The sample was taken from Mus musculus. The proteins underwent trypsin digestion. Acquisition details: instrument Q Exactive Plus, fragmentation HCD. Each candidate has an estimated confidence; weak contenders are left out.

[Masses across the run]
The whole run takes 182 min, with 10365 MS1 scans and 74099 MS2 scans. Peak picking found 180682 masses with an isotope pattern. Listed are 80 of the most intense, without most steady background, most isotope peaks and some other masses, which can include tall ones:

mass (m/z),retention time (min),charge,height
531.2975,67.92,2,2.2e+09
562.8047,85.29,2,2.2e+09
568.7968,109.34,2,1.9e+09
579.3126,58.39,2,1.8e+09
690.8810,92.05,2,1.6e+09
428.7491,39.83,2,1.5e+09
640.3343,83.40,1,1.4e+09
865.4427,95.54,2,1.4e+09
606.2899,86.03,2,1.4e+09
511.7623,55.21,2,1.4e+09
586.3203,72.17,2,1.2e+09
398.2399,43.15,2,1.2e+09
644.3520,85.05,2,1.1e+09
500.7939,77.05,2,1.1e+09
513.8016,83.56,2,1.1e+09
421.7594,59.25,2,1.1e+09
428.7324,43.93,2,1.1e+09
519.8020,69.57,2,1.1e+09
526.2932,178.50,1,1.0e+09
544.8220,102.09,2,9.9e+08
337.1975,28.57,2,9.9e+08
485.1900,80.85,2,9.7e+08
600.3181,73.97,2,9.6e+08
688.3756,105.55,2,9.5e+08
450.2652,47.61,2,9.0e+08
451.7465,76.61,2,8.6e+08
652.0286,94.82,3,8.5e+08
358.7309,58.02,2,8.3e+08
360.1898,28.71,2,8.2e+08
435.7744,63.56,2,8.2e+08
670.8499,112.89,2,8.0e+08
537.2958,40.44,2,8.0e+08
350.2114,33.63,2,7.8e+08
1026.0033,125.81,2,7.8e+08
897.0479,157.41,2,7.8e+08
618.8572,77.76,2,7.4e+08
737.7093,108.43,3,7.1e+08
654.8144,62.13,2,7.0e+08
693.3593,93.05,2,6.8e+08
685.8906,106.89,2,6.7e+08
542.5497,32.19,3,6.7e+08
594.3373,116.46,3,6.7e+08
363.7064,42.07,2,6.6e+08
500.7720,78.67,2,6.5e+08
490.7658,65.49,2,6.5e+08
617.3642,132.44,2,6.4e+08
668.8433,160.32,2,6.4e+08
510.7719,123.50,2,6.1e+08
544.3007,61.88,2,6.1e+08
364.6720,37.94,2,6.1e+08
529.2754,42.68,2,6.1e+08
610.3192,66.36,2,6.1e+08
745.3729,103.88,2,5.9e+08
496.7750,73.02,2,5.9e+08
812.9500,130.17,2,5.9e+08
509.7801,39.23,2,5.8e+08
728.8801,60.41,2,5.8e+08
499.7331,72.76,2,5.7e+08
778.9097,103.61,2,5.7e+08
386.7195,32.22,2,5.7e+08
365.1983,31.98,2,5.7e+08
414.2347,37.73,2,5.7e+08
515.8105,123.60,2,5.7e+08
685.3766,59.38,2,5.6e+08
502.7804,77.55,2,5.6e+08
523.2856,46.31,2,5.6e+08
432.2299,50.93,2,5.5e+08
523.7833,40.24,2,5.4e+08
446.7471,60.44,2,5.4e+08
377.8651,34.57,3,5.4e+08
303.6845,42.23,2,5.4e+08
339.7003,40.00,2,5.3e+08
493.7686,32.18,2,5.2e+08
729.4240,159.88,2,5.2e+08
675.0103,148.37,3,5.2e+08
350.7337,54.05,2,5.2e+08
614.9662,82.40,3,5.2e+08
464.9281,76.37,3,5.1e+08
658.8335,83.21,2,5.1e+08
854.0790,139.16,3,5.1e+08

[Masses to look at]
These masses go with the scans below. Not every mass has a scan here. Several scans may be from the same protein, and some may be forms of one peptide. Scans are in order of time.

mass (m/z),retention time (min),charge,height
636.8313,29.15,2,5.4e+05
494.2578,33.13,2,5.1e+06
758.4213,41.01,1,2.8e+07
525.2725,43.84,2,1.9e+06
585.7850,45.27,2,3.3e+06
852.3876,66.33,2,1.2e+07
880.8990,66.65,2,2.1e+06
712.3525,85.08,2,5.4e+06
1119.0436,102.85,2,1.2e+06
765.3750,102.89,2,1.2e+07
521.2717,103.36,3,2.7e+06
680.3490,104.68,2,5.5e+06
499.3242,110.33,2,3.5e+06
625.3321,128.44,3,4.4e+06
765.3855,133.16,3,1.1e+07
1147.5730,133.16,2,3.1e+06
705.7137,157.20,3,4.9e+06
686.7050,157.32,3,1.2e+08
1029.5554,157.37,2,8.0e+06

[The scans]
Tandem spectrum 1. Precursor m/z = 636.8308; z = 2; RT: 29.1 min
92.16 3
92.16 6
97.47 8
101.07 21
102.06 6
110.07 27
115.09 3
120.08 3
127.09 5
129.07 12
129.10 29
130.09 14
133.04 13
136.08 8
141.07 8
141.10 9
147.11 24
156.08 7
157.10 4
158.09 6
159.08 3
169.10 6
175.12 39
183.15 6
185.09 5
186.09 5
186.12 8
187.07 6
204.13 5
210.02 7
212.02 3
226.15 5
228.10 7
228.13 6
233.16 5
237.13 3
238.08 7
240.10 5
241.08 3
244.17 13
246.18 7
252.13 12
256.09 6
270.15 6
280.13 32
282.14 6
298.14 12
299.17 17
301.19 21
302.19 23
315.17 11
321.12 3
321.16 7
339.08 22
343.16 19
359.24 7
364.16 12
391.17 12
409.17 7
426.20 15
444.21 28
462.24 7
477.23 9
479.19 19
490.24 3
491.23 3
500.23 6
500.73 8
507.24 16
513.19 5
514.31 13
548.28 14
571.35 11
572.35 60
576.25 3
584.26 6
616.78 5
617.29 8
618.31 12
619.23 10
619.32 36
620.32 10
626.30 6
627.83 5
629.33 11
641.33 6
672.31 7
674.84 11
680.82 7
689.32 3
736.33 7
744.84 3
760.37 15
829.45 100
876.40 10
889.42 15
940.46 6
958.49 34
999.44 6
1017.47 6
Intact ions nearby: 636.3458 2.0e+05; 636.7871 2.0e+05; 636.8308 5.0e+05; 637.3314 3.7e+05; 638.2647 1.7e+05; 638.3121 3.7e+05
Likeliest peptide: [+57.0215]-EKEPIAASTNR 60% / EK[+57.0215]EPIAASTNR 20% / E[+57.0215]KEPIAASTNR 5%
Protein: Spectrin alpha chain, non-erythrocytic 1 (Sptan1, P16546)
Peaks accounted for (best match):
- imm. E, 102.06
- y1-NH3, 158.09
- a1, 159.08
- y1, 175.12
- b1, 187.07
- b2-NH3, 298.14
- b2, 315.17
- b3-H2O, 426.20
- b3, 444.21
- y4, 477.23
- y5, 548.28
- y6, 619.32
- parent-H2O++, 627.83
- y8, 829.45
- y9, 958.49

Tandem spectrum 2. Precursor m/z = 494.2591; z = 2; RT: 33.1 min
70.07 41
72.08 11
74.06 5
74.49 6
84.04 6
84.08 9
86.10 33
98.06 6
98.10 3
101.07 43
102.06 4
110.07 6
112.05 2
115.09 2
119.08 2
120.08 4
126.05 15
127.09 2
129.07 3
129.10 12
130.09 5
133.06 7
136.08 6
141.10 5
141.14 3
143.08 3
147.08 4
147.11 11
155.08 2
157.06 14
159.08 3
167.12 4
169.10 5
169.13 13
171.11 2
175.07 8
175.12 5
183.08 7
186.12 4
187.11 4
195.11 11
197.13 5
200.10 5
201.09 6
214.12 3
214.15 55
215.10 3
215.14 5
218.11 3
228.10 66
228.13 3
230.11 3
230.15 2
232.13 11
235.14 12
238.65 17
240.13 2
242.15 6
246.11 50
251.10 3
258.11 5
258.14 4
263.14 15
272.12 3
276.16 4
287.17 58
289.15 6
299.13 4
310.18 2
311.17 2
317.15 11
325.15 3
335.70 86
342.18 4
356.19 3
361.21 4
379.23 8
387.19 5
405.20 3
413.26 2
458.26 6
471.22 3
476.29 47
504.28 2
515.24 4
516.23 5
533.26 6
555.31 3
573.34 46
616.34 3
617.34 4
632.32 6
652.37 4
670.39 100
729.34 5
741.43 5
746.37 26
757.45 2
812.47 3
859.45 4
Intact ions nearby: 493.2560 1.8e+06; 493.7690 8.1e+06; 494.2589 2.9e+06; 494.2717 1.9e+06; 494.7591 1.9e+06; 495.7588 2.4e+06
Likeliest peptide: [+57.0215]-AINVQEEK 70%
Protein: Spectrin alpha chain, non-erythrocytic 1 (Sptan1, P16546), if the peptide is right
Peaks accounted for:
- imm. V, 72.08
- imm. E-H2O, 84.04
- imm. K-NH3, 84.08
- imm. L/I, 86.10
- a1, 101.07
- imm. E, 102.06
- b1, 129.07
- y1-H2O, 129.10
- y1-NH3, 130.09
- y1, 147.11
- a2, 214.15
- b2, 242.15
- y2-H2O, 258.14
- y2, 276.16
- int. NVQ, 342.18
- b3, 356.19
- y3, 405.20
- int. NVQE, 471.22
- y4-H2O, 515.24
- y4-NH3, 516.23
- y4, 533.26
- y5, 632.32
- y6-NH3, 729.34
- y6, 746.37
- y7, 859.45

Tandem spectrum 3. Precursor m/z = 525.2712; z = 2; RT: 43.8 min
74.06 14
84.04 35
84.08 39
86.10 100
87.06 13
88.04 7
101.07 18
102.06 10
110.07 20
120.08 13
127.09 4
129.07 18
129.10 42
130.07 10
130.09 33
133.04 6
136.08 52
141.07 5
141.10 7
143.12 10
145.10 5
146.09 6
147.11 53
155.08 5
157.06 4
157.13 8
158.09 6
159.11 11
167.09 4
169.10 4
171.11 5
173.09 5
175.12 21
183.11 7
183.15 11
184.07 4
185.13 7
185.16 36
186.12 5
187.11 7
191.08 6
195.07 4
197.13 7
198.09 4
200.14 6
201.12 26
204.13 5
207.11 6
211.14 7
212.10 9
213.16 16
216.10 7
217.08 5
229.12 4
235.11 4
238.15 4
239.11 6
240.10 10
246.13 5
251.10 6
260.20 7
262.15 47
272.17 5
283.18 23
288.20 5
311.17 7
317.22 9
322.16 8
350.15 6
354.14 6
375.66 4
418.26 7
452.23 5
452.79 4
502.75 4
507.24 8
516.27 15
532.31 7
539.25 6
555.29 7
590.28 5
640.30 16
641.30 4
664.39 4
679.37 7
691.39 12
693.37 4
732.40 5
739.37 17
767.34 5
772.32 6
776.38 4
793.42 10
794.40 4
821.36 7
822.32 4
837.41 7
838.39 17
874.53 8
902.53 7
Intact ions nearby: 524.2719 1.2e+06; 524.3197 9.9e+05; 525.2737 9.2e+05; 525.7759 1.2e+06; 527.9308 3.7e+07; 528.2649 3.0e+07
Likeliest peptide: QQNFNTGIK 85%
Protein: Spectrin alpha chain, non-erythrocytic 1 (Sptan1, P16546)
Peaks accounted for:
- imm. T, 74.06
- imm. Q-NH3, 84.04
- imm. K-NH3, 84.08
- imm. L/I, 86.10
- imm. N, 87.06
- a1, 101.07
- imm. F, 120.08
- y1-H2O, 129.10
- y1-NH3, 130.09
- y1, 147.11
- y4-NH3++, 201.12
- b2-H2O, 239.11
- b2-NH3, 240.10
- y2, 260.20
- y3, 317.22
- b3-NH3, 354.14
- y8-H2O++, 452.23
- parent-H2O++, 516.27
- y5, 532.31
- y6, 679.37
- b7-H2O, 772.32
- y7-NH3, 776.38
- y7, 793.42

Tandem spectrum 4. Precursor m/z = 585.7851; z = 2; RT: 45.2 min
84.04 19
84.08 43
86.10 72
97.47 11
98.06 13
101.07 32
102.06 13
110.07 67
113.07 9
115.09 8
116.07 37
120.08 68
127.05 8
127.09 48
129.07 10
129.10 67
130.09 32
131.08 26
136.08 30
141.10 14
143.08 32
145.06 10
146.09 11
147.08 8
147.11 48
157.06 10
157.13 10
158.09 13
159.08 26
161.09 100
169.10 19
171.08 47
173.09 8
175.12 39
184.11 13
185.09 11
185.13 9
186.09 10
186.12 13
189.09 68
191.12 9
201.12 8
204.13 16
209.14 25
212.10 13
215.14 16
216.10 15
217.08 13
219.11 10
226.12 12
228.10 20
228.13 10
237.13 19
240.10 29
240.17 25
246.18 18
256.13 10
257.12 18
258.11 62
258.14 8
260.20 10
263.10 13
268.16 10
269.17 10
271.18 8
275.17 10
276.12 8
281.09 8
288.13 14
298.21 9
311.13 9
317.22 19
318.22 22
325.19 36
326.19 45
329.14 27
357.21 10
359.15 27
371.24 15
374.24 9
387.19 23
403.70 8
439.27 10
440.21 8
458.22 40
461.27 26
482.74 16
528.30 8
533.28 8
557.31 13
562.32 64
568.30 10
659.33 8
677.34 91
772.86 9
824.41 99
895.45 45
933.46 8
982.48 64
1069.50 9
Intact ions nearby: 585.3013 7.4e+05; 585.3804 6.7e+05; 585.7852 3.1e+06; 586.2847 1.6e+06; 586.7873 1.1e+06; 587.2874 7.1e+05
Likeliest peptide: TSSAFDTSQVK 99%
Protein: Spectrin alpha chain, non-erythrocytic 1 (Sptan1, P16546)
Peaks accounted for:
- imm. Q-NH3, 84.04
- imm. K-NH3, 84.08
- imm. Q, 101.07
- imm. F, 120.08
- y1-H2O, 129.10
- y1-NH3, 130.09
- y1, 147.11
- a2, 161.09
- b2-H2O, 171.08
- b2, 189.09
- y2, 246.18
- b3-H2O, 258.11
- b3, 276.12
- b4-H2O, 329.14
- y3-NH3, 357.21
- y3, 374.24
- y7-H2O++, 403.70
- y4, 461.27
- y9-H2O++, 482.74
- y5, 562.32
- y6-H2O, 659.33
- y6, 677.34
- y7, 824.41
- y8, 895.45
- y9, 982.48

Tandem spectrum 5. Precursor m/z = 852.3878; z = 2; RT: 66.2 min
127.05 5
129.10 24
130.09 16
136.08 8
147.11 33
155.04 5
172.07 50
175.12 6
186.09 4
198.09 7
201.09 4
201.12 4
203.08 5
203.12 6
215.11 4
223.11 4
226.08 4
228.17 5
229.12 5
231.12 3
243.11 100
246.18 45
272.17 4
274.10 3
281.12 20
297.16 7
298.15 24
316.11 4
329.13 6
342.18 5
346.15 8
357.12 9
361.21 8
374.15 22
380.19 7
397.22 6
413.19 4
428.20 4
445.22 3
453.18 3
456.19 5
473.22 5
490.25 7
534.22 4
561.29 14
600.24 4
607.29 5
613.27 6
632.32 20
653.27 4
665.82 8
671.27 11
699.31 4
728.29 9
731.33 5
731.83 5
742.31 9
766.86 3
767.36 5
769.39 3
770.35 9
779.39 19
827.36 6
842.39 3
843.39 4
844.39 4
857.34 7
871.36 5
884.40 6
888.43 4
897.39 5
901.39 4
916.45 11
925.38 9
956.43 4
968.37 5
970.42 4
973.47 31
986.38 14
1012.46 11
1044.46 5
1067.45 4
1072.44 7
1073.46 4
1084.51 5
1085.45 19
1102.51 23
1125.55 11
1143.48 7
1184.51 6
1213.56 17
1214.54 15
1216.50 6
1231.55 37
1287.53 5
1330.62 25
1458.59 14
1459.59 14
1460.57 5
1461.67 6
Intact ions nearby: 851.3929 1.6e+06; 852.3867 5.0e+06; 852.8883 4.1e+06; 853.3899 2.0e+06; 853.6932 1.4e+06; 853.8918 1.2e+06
Likeliest peptide: GNAMVEEGHFAAEDVK 99%
Protein: Spectrin alpha chain, non-erythrocytic 1 (Sptan1, P16546)
Peaks accounted for:
- y1-H2O, 129.10
- y1-NH3, 130.09
- y1, 147.11
- b2-NH3, 155.04
- b2, 172.07
- int. NA, 186.09
- int. AE, 201.09
- int. VE-CO, 201.12
- int. AM, 203.08
- int. MV-CO, 203.12
- a3, 215.11
- b3-NH3, 226.08
- y2-H2O, 228.17
- int. VE, 229.12
- int. MV, 231.12
- b3, 243.11
- y2, 246.18
- int. EEG, 316.11
- a4, 346.15
- b4-NH3, 357.12
- y3, 361.21
- b4, 374.15
- int. GHFA, 413.19
- a5, 445.22
- b5-NH3, 456.19
- b5, 473.22
- y4, 490.25
- y5, 561.29
- y6, 632.32
- y12++, 665.82
- y13++, 731.33
- y13++ M+1, 731.83
- y14++, 766.86
- y14++ M+1, 767.36
- y7, 779.39
- y8, 916.45
- b9, 925.38
- y9, 973.47
- a10, 1044.46
- b10, 1072.44
- y10-H2O, 1084.51
- y10, 1102.51
- b11, 1143.48
- y11, 1231.55
- y12, 1330.62
- b14, 1458.59
- b14 M+1, 1459.59
- y13, 1461.67

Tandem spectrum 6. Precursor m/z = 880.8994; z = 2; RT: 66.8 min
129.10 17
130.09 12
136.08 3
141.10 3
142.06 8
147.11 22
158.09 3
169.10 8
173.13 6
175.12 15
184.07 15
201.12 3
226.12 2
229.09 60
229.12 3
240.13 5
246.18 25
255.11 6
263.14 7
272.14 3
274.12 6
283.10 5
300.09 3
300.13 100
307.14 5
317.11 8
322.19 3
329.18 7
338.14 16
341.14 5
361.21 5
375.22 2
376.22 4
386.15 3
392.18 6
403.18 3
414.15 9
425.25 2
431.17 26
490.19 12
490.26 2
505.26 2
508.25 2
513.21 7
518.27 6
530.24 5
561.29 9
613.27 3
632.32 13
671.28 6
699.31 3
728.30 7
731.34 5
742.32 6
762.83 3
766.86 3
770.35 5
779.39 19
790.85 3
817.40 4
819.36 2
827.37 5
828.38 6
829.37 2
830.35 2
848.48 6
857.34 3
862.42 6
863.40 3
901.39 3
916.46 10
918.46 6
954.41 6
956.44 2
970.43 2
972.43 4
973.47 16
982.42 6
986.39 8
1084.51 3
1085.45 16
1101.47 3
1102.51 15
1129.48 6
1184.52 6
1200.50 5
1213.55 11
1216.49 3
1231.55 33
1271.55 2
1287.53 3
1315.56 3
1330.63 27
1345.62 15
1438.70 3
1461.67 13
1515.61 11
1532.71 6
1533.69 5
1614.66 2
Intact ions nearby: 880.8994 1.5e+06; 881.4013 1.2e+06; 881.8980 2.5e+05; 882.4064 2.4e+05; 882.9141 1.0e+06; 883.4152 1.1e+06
Against scan 5, the neutral mass is about 57.02 Da heavier. Shared peaks include that scan's y8, y9, y10, y11, y12, y13, y13++ and y14++. Shifted by that mass: that scan's b2 to 229.09, b3 to 300.13, b4 to 431.17, b5 to 530.24, b9 to 982.42.
Likeliest peptide: [+57.0215]-GNAMVEEGHFAAEDVK 65%
Protein: Spectrin alpha chain, non-erythrocytic 1 (Sptan1, P16546), if the peptide is right
Peaks accounted for:
- y1-H2O, 129.10
- y1-NH3, 130.09
- y1, 147.11
- b2, 229.09
- y2, 246.18
- a3, 272.14
- b3-NH3, 283.10
- b3, 300.13
- y3, 361.21
- a4, 403.18
- b4-NH3, 414.15
- b4, 431.17
- y4, 490.26
- b5-NH3, 513.21
- b5, 530.24
- y5, 561.29
- y6, 632.32
- y13++, 731.34
- y14++, 766.86
- y7, 779.39
- y8, 916.46
- a9, 954.41
- y9-NH3, 956.44
- y9, 973.47
- b9, 982.42
- y10-H2O, 1084.51
- a10, 1101.47
- y10, 1102.51
- b10, 1129.48
- b11, 1200.50
- y11-H2O, 1213.55
- y11, 1231.55
- b12, 1271.55
- y12, 1330.63
- y13, 1461.67
- b14, 1515.61
- y14, 1532.71
- b15, 1614.66

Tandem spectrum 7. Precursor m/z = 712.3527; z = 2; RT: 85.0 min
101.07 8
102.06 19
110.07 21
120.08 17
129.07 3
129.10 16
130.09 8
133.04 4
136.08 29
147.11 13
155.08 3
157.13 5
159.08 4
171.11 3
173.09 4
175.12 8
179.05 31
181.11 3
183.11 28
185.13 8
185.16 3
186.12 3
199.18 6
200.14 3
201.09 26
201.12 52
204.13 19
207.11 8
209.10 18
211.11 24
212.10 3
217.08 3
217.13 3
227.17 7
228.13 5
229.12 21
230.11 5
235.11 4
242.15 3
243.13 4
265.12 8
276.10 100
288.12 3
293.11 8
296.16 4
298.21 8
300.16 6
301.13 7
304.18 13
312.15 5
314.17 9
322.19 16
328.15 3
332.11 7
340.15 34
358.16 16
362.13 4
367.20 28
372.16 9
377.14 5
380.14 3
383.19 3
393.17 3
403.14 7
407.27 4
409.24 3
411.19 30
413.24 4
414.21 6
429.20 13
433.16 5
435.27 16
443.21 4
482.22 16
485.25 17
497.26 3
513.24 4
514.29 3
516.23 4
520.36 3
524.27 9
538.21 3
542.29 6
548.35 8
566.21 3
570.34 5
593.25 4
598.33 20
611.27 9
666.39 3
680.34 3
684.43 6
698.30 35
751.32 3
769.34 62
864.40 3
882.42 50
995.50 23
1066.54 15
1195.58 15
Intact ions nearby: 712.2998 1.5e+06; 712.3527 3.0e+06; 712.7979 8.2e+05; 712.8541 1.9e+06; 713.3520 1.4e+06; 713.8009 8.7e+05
Likeliest peptide: EVEALLASEDYGK 99%
Protein: Spectrin alpha chain, non-erythrocytic 1 (Sptan1, P16546)
Peaks accounted for:
- a1, 102.06
- y1-H2O, 129.10
- y1-NH3, 130.09
- imm. Y, 136.08
- y1, 147.11
- int. AL-CO, 157.13
- int. AS, 159.08
- int. EA-CO, 173.09
- int. AL, 185.13
- y2-H2O, 186.12
- int. LL-CO, 199.18
- int. EA, 201.09
- a2, 201.12
- y2, 204.13
- b2-H2O, 211.11
- int. SE, 217.08
- int. LL, 227.17
- b2, 229.12
- int. ASE, 288.12
- int. EAL-H2O, 296.16
- int. ALL, 298.21
- int. VEA, 300.16
- int. EAL, 314.17
- int. SED, 332.11
- b3-H2O, 340.15
- b3, 358.16
- y3, 367.20
- int. ASED, 403.14
- b4-H2O, 411.19
- int. VEAL, 413.24
- b4, 429.20
- y4, 482.22
- a5, 514.29
- b5-H2O, 524.27
- b5, 542.29
- y5-H2O, 593.25
- y5, 611.27
- y6, 698.30
- y7-H2O, 751.32
- y7, 769.34
- y8, 882.42
- y9, 995.50
- y10, 1066.54
- y11, 1195.58

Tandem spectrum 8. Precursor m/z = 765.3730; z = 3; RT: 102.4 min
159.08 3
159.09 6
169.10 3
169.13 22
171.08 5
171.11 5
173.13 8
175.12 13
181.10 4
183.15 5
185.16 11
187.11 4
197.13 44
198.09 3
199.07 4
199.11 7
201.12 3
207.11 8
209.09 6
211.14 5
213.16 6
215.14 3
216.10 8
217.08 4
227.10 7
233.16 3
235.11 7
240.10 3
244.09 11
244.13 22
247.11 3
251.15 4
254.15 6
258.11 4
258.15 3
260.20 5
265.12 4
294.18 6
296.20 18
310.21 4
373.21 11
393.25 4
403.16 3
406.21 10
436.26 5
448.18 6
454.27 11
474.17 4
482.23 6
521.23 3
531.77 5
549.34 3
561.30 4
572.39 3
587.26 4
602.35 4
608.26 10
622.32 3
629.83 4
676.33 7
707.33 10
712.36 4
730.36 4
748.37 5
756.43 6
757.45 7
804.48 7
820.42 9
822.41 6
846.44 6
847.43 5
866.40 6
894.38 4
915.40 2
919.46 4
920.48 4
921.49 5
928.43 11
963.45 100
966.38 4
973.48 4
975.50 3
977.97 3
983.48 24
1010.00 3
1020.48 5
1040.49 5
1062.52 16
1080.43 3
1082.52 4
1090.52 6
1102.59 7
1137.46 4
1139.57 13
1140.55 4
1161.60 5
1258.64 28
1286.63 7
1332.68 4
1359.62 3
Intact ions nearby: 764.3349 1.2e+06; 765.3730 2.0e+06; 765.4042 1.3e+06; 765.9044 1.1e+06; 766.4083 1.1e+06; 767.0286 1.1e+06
Likeliest peptide: EPIVGSTDYGK[+57.0215]DEDSAEALLK 40%
Protein: Spectrin alpha chain, non-erythrocytic 1 (Sptan1, P16546), if the peptide is right
Peaks accounted for:
- a2, 199.11
- b2-H2O, 209.09
- b2, 227.10
- y2, 260.20
- y13++, 748.37
- y8, 846.44
- y17++, 928.43
- y9, 975.50
- y18++, 977.97
- y10, 1090.52
- y12, 1332.68

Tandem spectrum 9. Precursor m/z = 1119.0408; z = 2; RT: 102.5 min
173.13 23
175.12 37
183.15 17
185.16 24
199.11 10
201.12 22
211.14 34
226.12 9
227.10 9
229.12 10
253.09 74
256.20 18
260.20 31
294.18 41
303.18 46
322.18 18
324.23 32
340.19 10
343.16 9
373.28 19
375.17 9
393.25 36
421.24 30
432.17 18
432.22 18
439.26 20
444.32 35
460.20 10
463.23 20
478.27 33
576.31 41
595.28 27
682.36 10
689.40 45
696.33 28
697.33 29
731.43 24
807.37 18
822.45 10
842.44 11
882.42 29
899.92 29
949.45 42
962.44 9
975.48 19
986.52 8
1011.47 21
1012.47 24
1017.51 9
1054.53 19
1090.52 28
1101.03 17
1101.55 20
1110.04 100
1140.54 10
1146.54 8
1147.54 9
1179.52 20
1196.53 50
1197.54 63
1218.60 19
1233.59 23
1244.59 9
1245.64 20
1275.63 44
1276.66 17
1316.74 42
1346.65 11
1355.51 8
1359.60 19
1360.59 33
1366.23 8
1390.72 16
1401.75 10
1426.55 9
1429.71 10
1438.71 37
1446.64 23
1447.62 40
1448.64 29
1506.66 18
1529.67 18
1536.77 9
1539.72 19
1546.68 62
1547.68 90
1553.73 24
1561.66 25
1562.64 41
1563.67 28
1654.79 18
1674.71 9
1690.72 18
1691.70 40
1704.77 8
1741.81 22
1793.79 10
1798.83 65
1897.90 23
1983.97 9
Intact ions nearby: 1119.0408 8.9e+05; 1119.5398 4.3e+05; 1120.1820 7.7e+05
Likeliest peptide: EPIVGSTDYGKDEDSAEALLK 99%
Protein: Spectrin alpha chain, non-erythrocytic 1 (Sptan1, P16546)
Peaks accounted for:
- a2, 199.11
- b2, 227.10
- y2, 260.20
- b3-H2O, 322.18
- b3, 340.19
- y3, 373.28
- b4-H2O, 421.24
- b4, 439.26
- y4, 444.32
- b5-H2O, 478.27
- b13++, 696.33
- y7, 731.43
- y17++, 899.92
- y18++, 949.45
- b9, 962.44
- y9, 975.48
- y20++, 1054.53
- y10, 1090.52
- parent-H2O++, 1110.04
- y11, 1218.60
- b12-H2O, 1244.59
- y12, 1275.63
- y13, 1438.71
- b14, 1506.66
- y14, 1553.73
- y15, 1654.79
- y16, 1741.81
- b17, 1793.79
- y17, 1798.83
- y18, 1897.90

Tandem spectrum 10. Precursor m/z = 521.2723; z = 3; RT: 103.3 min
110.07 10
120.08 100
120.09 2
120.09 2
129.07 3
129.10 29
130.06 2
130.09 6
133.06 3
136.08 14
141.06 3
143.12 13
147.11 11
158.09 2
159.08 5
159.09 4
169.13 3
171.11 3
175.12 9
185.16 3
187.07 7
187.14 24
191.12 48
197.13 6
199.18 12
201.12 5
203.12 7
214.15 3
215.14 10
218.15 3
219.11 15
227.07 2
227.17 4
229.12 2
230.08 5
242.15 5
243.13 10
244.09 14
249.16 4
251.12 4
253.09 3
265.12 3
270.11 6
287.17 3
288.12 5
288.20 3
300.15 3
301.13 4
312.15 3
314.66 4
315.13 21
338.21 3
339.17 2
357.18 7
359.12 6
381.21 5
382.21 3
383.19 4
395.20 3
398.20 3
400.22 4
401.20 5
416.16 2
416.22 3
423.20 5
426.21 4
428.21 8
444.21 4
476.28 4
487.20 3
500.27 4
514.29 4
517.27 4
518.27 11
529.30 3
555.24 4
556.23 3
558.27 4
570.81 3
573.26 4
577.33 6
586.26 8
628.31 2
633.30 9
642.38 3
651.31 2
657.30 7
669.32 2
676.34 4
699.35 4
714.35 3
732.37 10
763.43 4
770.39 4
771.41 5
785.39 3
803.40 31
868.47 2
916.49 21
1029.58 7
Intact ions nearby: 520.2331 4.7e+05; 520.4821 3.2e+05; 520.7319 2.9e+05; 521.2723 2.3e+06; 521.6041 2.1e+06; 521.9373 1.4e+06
Likeliest peptide: AFADQLIAVDHYAK 99%
Protein: Spectrin alpha chain, non-erythrocytic 1 (Sptan1, P16546)
Peaks accounted for:
- imm. H, 110.07
- imm. F, 120.08
- y1-H2O, 129.10
- y1-NH3, 130.09
- imm. Y, 136.08
- int. AV-CO, 143.12
- y1, 147.11
- int. AD-CO, 159.08
- int. AV, 171.11
- int. AD, 187.07
- a2, 191.12
- int. LI-CO, 199.18
- y2-NH3, 201.12
- int. QL-CO, 214.15
- y2, 218.15
- b2, 219.11
- int. LI, 227.17
- int. QL, 242.15
- int. DQ, 244.09
- int. DH, 253.09
- int. HY, 301.13
- int. ADQ, 315.13
- int. DQL, 357.18
- y3, 381.21
- int. AVDH, 423.20
- int. ADQL, 428.21
- y4, 518.27
- b6-H2O, 628.31
- y5, 633.30
- b13-H2O++, 699.35
- y6-H2O, 714.35
- y6, 732.37
- y7-H2O, 785.39
- y7, 803.40
- y8, 916.49
- y9, 1029.58

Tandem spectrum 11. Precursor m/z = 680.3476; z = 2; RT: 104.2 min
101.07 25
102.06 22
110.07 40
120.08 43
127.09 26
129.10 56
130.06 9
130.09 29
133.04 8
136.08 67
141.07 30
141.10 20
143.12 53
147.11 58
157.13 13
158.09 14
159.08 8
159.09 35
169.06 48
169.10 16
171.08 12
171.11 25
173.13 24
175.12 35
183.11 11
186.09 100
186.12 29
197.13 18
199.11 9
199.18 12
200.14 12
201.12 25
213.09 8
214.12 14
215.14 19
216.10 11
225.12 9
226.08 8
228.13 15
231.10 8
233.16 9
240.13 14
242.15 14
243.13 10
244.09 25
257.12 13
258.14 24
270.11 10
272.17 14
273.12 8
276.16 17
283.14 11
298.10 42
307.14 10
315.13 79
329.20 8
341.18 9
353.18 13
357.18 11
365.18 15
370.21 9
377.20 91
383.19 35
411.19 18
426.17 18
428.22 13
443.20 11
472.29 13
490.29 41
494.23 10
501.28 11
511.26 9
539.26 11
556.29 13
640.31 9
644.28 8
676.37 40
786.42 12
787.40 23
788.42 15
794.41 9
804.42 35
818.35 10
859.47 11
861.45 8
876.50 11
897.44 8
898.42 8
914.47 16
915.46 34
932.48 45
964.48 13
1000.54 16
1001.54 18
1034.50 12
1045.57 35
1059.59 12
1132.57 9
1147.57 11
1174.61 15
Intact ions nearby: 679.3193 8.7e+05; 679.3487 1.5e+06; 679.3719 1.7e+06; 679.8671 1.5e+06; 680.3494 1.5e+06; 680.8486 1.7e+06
Likeliest peptide: ANELQQWITEK 99%
Protein: Spectrin alpha chain, non-erythrocytic 1 (Sptan1, P16546)
Peaks accounted for:
- imm. Q, 101.07
- imm. E, 102.06
- y1-H2O, 129.10
- y1-NH3, 130.09
- y1, 147.11
- a2, 158.09
- imm. W, 159.09
- b2-NH3, 169.06
- b2, 186.09
- int. IT-H2O, 197.13
- int. TE-H2O, 213.09
- int. IT, 215.14
- int. NE-CO, 216.10
- int. EL-H2O, 225.12
- int. NE-H2O, 226.08
- int. TE, 231.10
- int. LQ, 242.15
- int. EL, 243.13
- int. NE, 244.09
- int. QQ, 257.12
- y2-H2O, 258.14
- y2, 276.16
- b3-NH3, 298.10
- b3, 315.13
- int. NEL, 357.18
- int. LQQ, 370.21
- y3, 377.20
- b4-NH3, 411.19
- b4, 428.22
- int. QQW, 443.20
- y4, 490.29
- int. LQQW, 556.29
- y5, 676.37
- y6-H2O, 786.42
- y6-NH3, 787.40
- y6, 804.42
- y7-H2O, 914.47
- y7-NH3, 915.46
- y7, 932.48
- y8, 1045.57
- y9, 1174.61

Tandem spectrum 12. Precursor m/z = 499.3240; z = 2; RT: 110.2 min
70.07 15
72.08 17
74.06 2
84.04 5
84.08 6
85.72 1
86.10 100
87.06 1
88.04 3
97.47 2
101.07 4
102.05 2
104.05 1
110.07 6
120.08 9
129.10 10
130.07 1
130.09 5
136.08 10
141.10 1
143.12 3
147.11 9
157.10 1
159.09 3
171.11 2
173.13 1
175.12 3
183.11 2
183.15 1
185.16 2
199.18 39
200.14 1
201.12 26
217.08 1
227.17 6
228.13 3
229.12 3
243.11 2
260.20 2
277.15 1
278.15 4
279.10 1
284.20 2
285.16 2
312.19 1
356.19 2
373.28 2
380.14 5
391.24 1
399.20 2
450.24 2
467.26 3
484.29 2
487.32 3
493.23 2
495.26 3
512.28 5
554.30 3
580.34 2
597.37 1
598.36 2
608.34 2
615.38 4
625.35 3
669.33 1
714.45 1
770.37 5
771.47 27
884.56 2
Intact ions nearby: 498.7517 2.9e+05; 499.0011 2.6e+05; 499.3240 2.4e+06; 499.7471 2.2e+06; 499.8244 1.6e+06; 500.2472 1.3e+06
Likeliest peptide: LIGVQNLLK 99%
Protein: Spectrin alpha chain, non-erythrocytic 1 (Sptan1, P16546)
Peaks accounted for:
- imm. V, 72.08
- imm. Q-NH3, 84.04
- imm. K-NH3, 84.08
- imm. L/I, 86.10
- imm. N, 87.06
- imm. Q, 101.07
- y1-H2O, 129.10
- y1-NH3, 130.09
- int. IG-CO, 143.12
- y1, 147.11
- int. GV, 157.10
- int. IG, 171.11
- a2, 199.18
- int. VQ-CO, 200.14
- b2, 227.17
- int. VQ, 228.13
- int. QN, 243.11
- y2, 260.20
- b3, 284.20
- int. GVQ, 285.16
- int. QNL, 356.19
- y3, 373.28
- int. GVQN, 399.20
- y4, 487.32
- a6, 597.37
- y5-NH3, 598.36
- b6-NH3, 608.34
- y5, 615.38
- b6, 625.35
- y6, 714.45
- y7, 771.47
- y8, 884.56

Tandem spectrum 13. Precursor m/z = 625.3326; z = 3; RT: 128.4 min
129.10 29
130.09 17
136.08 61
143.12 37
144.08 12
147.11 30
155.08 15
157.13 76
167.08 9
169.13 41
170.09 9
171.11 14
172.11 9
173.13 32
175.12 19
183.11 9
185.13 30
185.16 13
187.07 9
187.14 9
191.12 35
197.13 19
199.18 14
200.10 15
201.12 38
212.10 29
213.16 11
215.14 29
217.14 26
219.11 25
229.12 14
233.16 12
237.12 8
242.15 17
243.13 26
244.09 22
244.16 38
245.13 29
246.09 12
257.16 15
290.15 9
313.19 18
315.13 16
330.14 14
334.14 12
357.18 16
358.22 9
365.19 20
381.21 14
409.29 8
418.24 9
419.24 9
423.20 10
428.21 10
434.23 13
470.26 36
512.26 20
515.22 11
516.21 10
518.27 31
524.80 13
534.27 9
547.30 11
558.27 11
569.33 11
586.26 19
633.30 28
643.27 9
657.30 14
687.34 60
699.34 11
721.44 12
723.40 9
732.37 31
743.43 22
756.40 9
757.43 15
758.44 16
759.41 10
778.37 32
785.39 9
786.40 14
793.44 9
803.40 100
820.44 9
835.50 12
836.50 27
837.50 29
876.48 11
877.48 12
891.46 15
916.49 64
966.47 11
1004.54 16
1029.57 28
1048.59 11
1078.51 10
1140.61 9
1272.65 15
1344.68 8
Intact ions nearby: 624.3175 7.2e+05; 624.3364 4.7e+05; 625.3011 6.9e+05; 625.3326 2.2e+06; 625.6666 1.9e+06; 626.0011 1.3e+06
Relative to scan 10, the neutral mass is about 312.18 Da heavier. Recurring here: scan 10's y1, y3, y4, y5, y6, y7, y8 and y9.
Likeliest peptide: ALQAFADQLIAVDHYAK 99%
Protein: Spectrin alpha chain, non-erythrocytic 1 (Sptan1, P16546)
Peaks accounted for:
- y1-H2O, 129.10
- y1-NH3, 130.09
- imm. Y, 136.08
- y1, 147.11
- a2, 157.13
- b2, 185.13
- y2-NH3, 201.12
- int. AFA, 290.15
- b3, 313.19
- int. ADQ, 315.13
- int. FAD, 334.14
- int. DQL, 357.18
- y3, 381.21
- int. AVDH, 423.20
- int. DQLI, 470.26
- int. VDHY, 515.22
- y4, 518.27
- y5, 633.30
- b7-H2O, 699.34
- y6, 732.37
- y7-H2O, 785.39
- y7, 803.40
- y8, 916.49
- y9, 1029.57
- y11, 1272.65

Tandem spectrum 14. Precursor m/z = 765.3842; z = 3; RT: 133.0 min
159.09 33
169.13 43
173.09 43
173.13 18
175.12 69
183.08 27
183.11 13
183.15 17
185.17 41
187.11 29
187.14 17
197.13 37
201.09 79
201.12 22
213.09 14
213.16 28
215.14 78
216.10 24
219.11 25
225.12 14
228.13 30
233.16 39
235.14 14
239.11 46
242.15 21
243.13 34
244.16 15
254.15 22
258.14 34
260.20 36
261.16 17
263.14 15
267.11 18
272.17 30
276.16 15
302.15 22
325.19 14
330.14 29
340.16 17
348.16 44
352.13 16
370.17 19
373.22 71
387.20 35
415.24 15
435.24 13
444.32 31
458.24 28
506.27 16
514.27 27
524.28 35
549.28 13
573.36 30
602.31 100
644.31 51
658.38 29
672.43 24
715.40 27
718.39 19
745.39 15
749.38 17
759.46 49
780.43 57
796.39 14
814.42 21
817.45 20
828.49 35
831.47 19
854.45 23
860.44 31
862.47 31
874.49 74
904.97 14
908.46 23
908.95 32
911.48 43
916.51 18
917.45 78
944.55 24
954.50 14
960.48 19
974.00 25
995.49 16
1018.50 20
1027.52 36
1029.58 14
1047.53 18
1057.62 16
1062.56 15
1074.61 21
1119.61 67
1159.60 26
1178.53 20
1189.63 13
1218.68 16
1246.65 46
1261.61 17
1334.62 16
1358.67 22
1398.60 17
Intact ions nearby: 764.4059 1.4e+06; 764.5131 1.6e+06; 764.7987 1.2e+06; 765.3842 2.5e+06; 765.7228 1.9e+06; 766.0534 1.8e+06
Likeliest peptide: EAFLNTEDKGDSLDSVEALIK 99%
Protein: Spectrin alpha chain, non-erythrocytic 1 (Sptan1, P16546)
Peaks accounted for:
- a2, 173.09
- b2-H2O, 183.08
- y3++, 187.14
- b2, 201.09
- y2, 260.20
- b3-H2O, 330.14
- b3, 348.16
- y4, 444.32
- y5, 573.36
- y6, 672.43
- y14++, 745.39
- y7, 759.46
- y16++, 860.44
- y8, 874.49
- y17-H2O++, 908.46
- y17-NH3++, 908.95
- y17++, 917.45
- y18++, 974.00
- y19++, 1047.53
- y10, 1074.61
- y11, 1189.63
- y12, 1246.65

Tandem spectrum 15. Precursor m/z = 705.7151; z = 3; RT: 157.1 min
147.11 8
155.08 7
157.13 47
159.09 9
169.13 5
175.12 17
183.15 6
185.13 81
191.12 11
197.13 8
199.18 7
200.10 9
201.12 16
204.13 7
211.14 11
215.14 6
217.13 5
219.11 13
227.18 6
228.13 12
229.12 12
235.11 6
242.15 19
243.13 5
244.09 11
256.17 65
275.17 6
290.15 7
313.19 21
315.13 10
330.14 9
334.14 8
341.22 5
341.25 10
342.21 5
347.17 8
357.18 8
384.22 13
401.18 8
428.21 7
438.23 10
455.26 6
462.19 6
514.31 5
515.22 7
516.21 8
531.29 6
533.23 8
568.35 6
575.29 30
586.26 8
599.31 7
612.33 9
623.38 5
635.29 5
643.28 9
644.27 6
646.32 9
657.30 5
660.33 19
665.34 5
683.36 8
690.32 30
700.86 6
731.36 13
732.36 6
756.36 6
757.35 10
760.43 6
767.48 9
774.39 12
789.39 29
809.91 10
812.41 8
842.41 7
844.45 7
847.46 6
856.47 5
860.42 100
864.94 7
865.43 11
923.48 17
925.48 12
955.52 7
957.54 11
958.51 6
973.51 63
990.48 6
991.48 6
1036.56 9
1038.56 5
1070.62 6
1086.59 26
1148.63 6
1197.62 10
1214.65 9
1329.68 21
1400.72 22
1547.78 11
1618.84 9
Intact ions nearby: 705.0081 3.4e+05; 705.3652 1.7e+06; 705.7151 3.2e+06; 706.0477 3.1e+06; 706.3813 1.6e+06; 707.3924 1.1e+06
Likeliest peptide: no confident match

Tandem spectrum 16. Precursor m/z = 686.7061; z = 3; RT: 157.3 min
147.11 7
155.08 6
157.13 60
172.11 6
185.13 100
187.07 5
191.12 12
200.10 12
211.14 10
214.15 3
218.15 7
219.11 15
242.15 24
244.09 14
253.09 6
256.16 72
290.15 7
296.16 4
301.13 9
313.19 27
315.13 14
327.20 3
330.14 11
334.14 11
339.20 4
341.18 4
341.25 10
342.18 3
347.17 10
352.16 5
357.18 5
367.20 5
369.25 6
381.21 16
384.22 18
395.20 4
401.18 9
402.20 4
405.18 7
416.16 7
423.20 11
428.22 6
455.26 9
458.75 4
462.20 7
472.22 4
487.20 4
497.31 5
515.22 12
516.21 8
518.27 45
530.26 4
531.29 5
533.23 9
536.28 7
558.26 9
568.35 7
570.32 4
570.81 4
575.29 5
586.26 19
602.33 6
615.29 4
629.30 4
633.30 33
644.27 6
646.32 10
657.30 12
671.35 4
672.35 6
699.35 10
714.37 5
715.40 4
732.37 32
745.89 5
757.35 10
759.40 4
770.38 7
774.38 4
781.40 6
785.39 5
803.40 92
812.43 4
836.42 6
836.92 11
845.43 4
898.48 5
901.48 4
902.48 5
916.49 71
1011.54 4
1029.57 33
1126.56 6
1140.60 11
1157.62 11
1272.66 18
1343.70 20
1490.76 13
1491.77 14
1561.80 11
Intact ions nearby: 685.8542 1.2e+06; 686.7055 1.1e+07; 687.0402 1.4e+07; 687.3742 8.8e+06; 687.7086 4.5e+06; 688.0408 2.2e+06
Compared with scan 13, the neutral mass is about 184.12 Da heavier. The peaks in common include scan 13's y3, y4, y5, y6, y7, y8, y9 and y11. Moved by the same mass: that scan's b2 to 369.25 (b4 here), b3 to 497.31 (b5 here).
Likeliest peptide: IAALQAFADQLIAVDHYAK 99%
Protein: Spectrin alpha chain, non-erythrocytic 1 (Sptan1, P16546)
Peaks accounted for:
- y1, 147.11
- a2, 157.13
- int. QA-CO, 172.11
- b2, 185.13
- int. AD, 187.07
- int. AF-CO, 191.12
- int. QA, 200.10
- int. LQ-CO, 214.15
- y2, 218.15
- int. AF, 219.11
- int. LQ, 242.15
- int. DQ, 244.09
- int. DH, 253.09
- b3, 256.16
- int. AFA, 290.15
- int. HY, 301.13
- int. ALQ, 313.19
- int. ADQ, 315.13
- int. FAD, 334.14
- a4, 341.25
- int. QAF, 347.17
- int. VDH, 352.16
- int. DQL, 357.18
- b4, 369.25
- y3, 381.21
- int. AALQ, 384.22
- int. AFAD, 405.18
- int. DHY, 416.16
- int. AVDH, 423.20
- int. ADQL, 428.22
- y8++, 458.75
- int. FADQ, 462.20
- int. DHYA, 487.20
- b5, 497.31
- int. VDHY, 515.22
- y4, 518.27
- b6, 568.35
- y10-H2O++, 570.32
- y10-NH3++, 570.81
- y5-H2O, 615.29
- y5, 633.30
- y12++, 672.35
- b7, 715.40
- y6, 732.37
- y13++, 745.89
- y14++, 781.40
- y7-H2O, 785.39
- y7, 803.40
- y15-H2O++, 836.42
- y15-NH3++, 836.92
- y15++, 845.43
- y8-H2O, 898.48
- b9, 901.48
- b9 M+1, 902.48
- y8, 916.49
- y9, 1029.57
- y10-NH3, 1140.60
- y10, 1157.62
- y11, 1272.66
- y12, 1343.70
- y13, 1490.76
- y13 M+1, 1491.77
- y14, 1561.80

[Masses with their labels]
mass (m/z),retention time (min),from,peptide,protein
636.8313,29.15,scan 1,[+57.0215]-EKEPIAASTNR (site uncertain),Sptan1
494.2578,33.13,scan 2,[+57.0215]-AINVQEEK (uncertain),"Sptan1, if the peptide is right"
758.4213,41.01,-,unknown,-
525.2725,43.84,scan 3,QQNFNTGIK,Sptan1
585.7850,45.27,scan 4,TSSAFDTSQVK,Sptan1
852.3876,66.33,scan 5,GNAMVEEGHFAAEDVK,Sptan1
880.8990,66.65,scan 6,[+57.0215]-GNAMVEEGHFAAEDVK (uncertain),"Sptan1, if the peptide is right"
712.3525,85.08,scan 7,EVEALLASEDYGK,Sptan1
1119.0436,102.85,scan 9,EPIVGSTDYGKDEDSAEALLK,Sptan1
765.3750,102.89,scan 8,EPIVGSTDYGK[+57.0215]DEDSAEALLK (only a guess),"Sptan1, if the peptide is right"
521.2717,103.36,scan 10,AFADQLIAVDHYAK,Sptan1
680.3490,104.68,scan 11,ANELQQWITEK,Sptan1
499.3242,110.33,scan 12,LIGVQNLLK,Sptan1
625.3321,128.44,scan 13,ALQAFADQLIAVDHYAK,Sptan1
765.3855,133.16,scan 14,EAFLNTEDKGDSLDSVEALIK,Sptan1
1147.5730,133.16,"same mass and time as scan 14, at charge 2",EAFLNTEDKGDSLDSVEALIK,Sptan1
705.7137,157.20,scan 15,unknown,-
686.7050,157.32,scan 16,IAALQAFADQLIAVDHYAK,Sptan1
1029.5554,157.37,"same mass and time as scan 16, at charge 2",IAALQAFADQLIAVDHYAK,Sptan1

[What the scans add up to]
- Scans 1, 3, 4, 5, 7, 9, 10, 11, 12, 13, 14 and 16: 12 peptides of Spectrin alpha chain, non-erythrocytic 1 (Sptan1, P16546). These scans cover residues 802-812, 816-824, 847-862, 910-930, 1100-1110, 1465-1485, 1501-1519, 1660-1668, 1676-1688 and 1726-1736 of its 2472 residues. Scans 2, 6 and 8 may belong here too.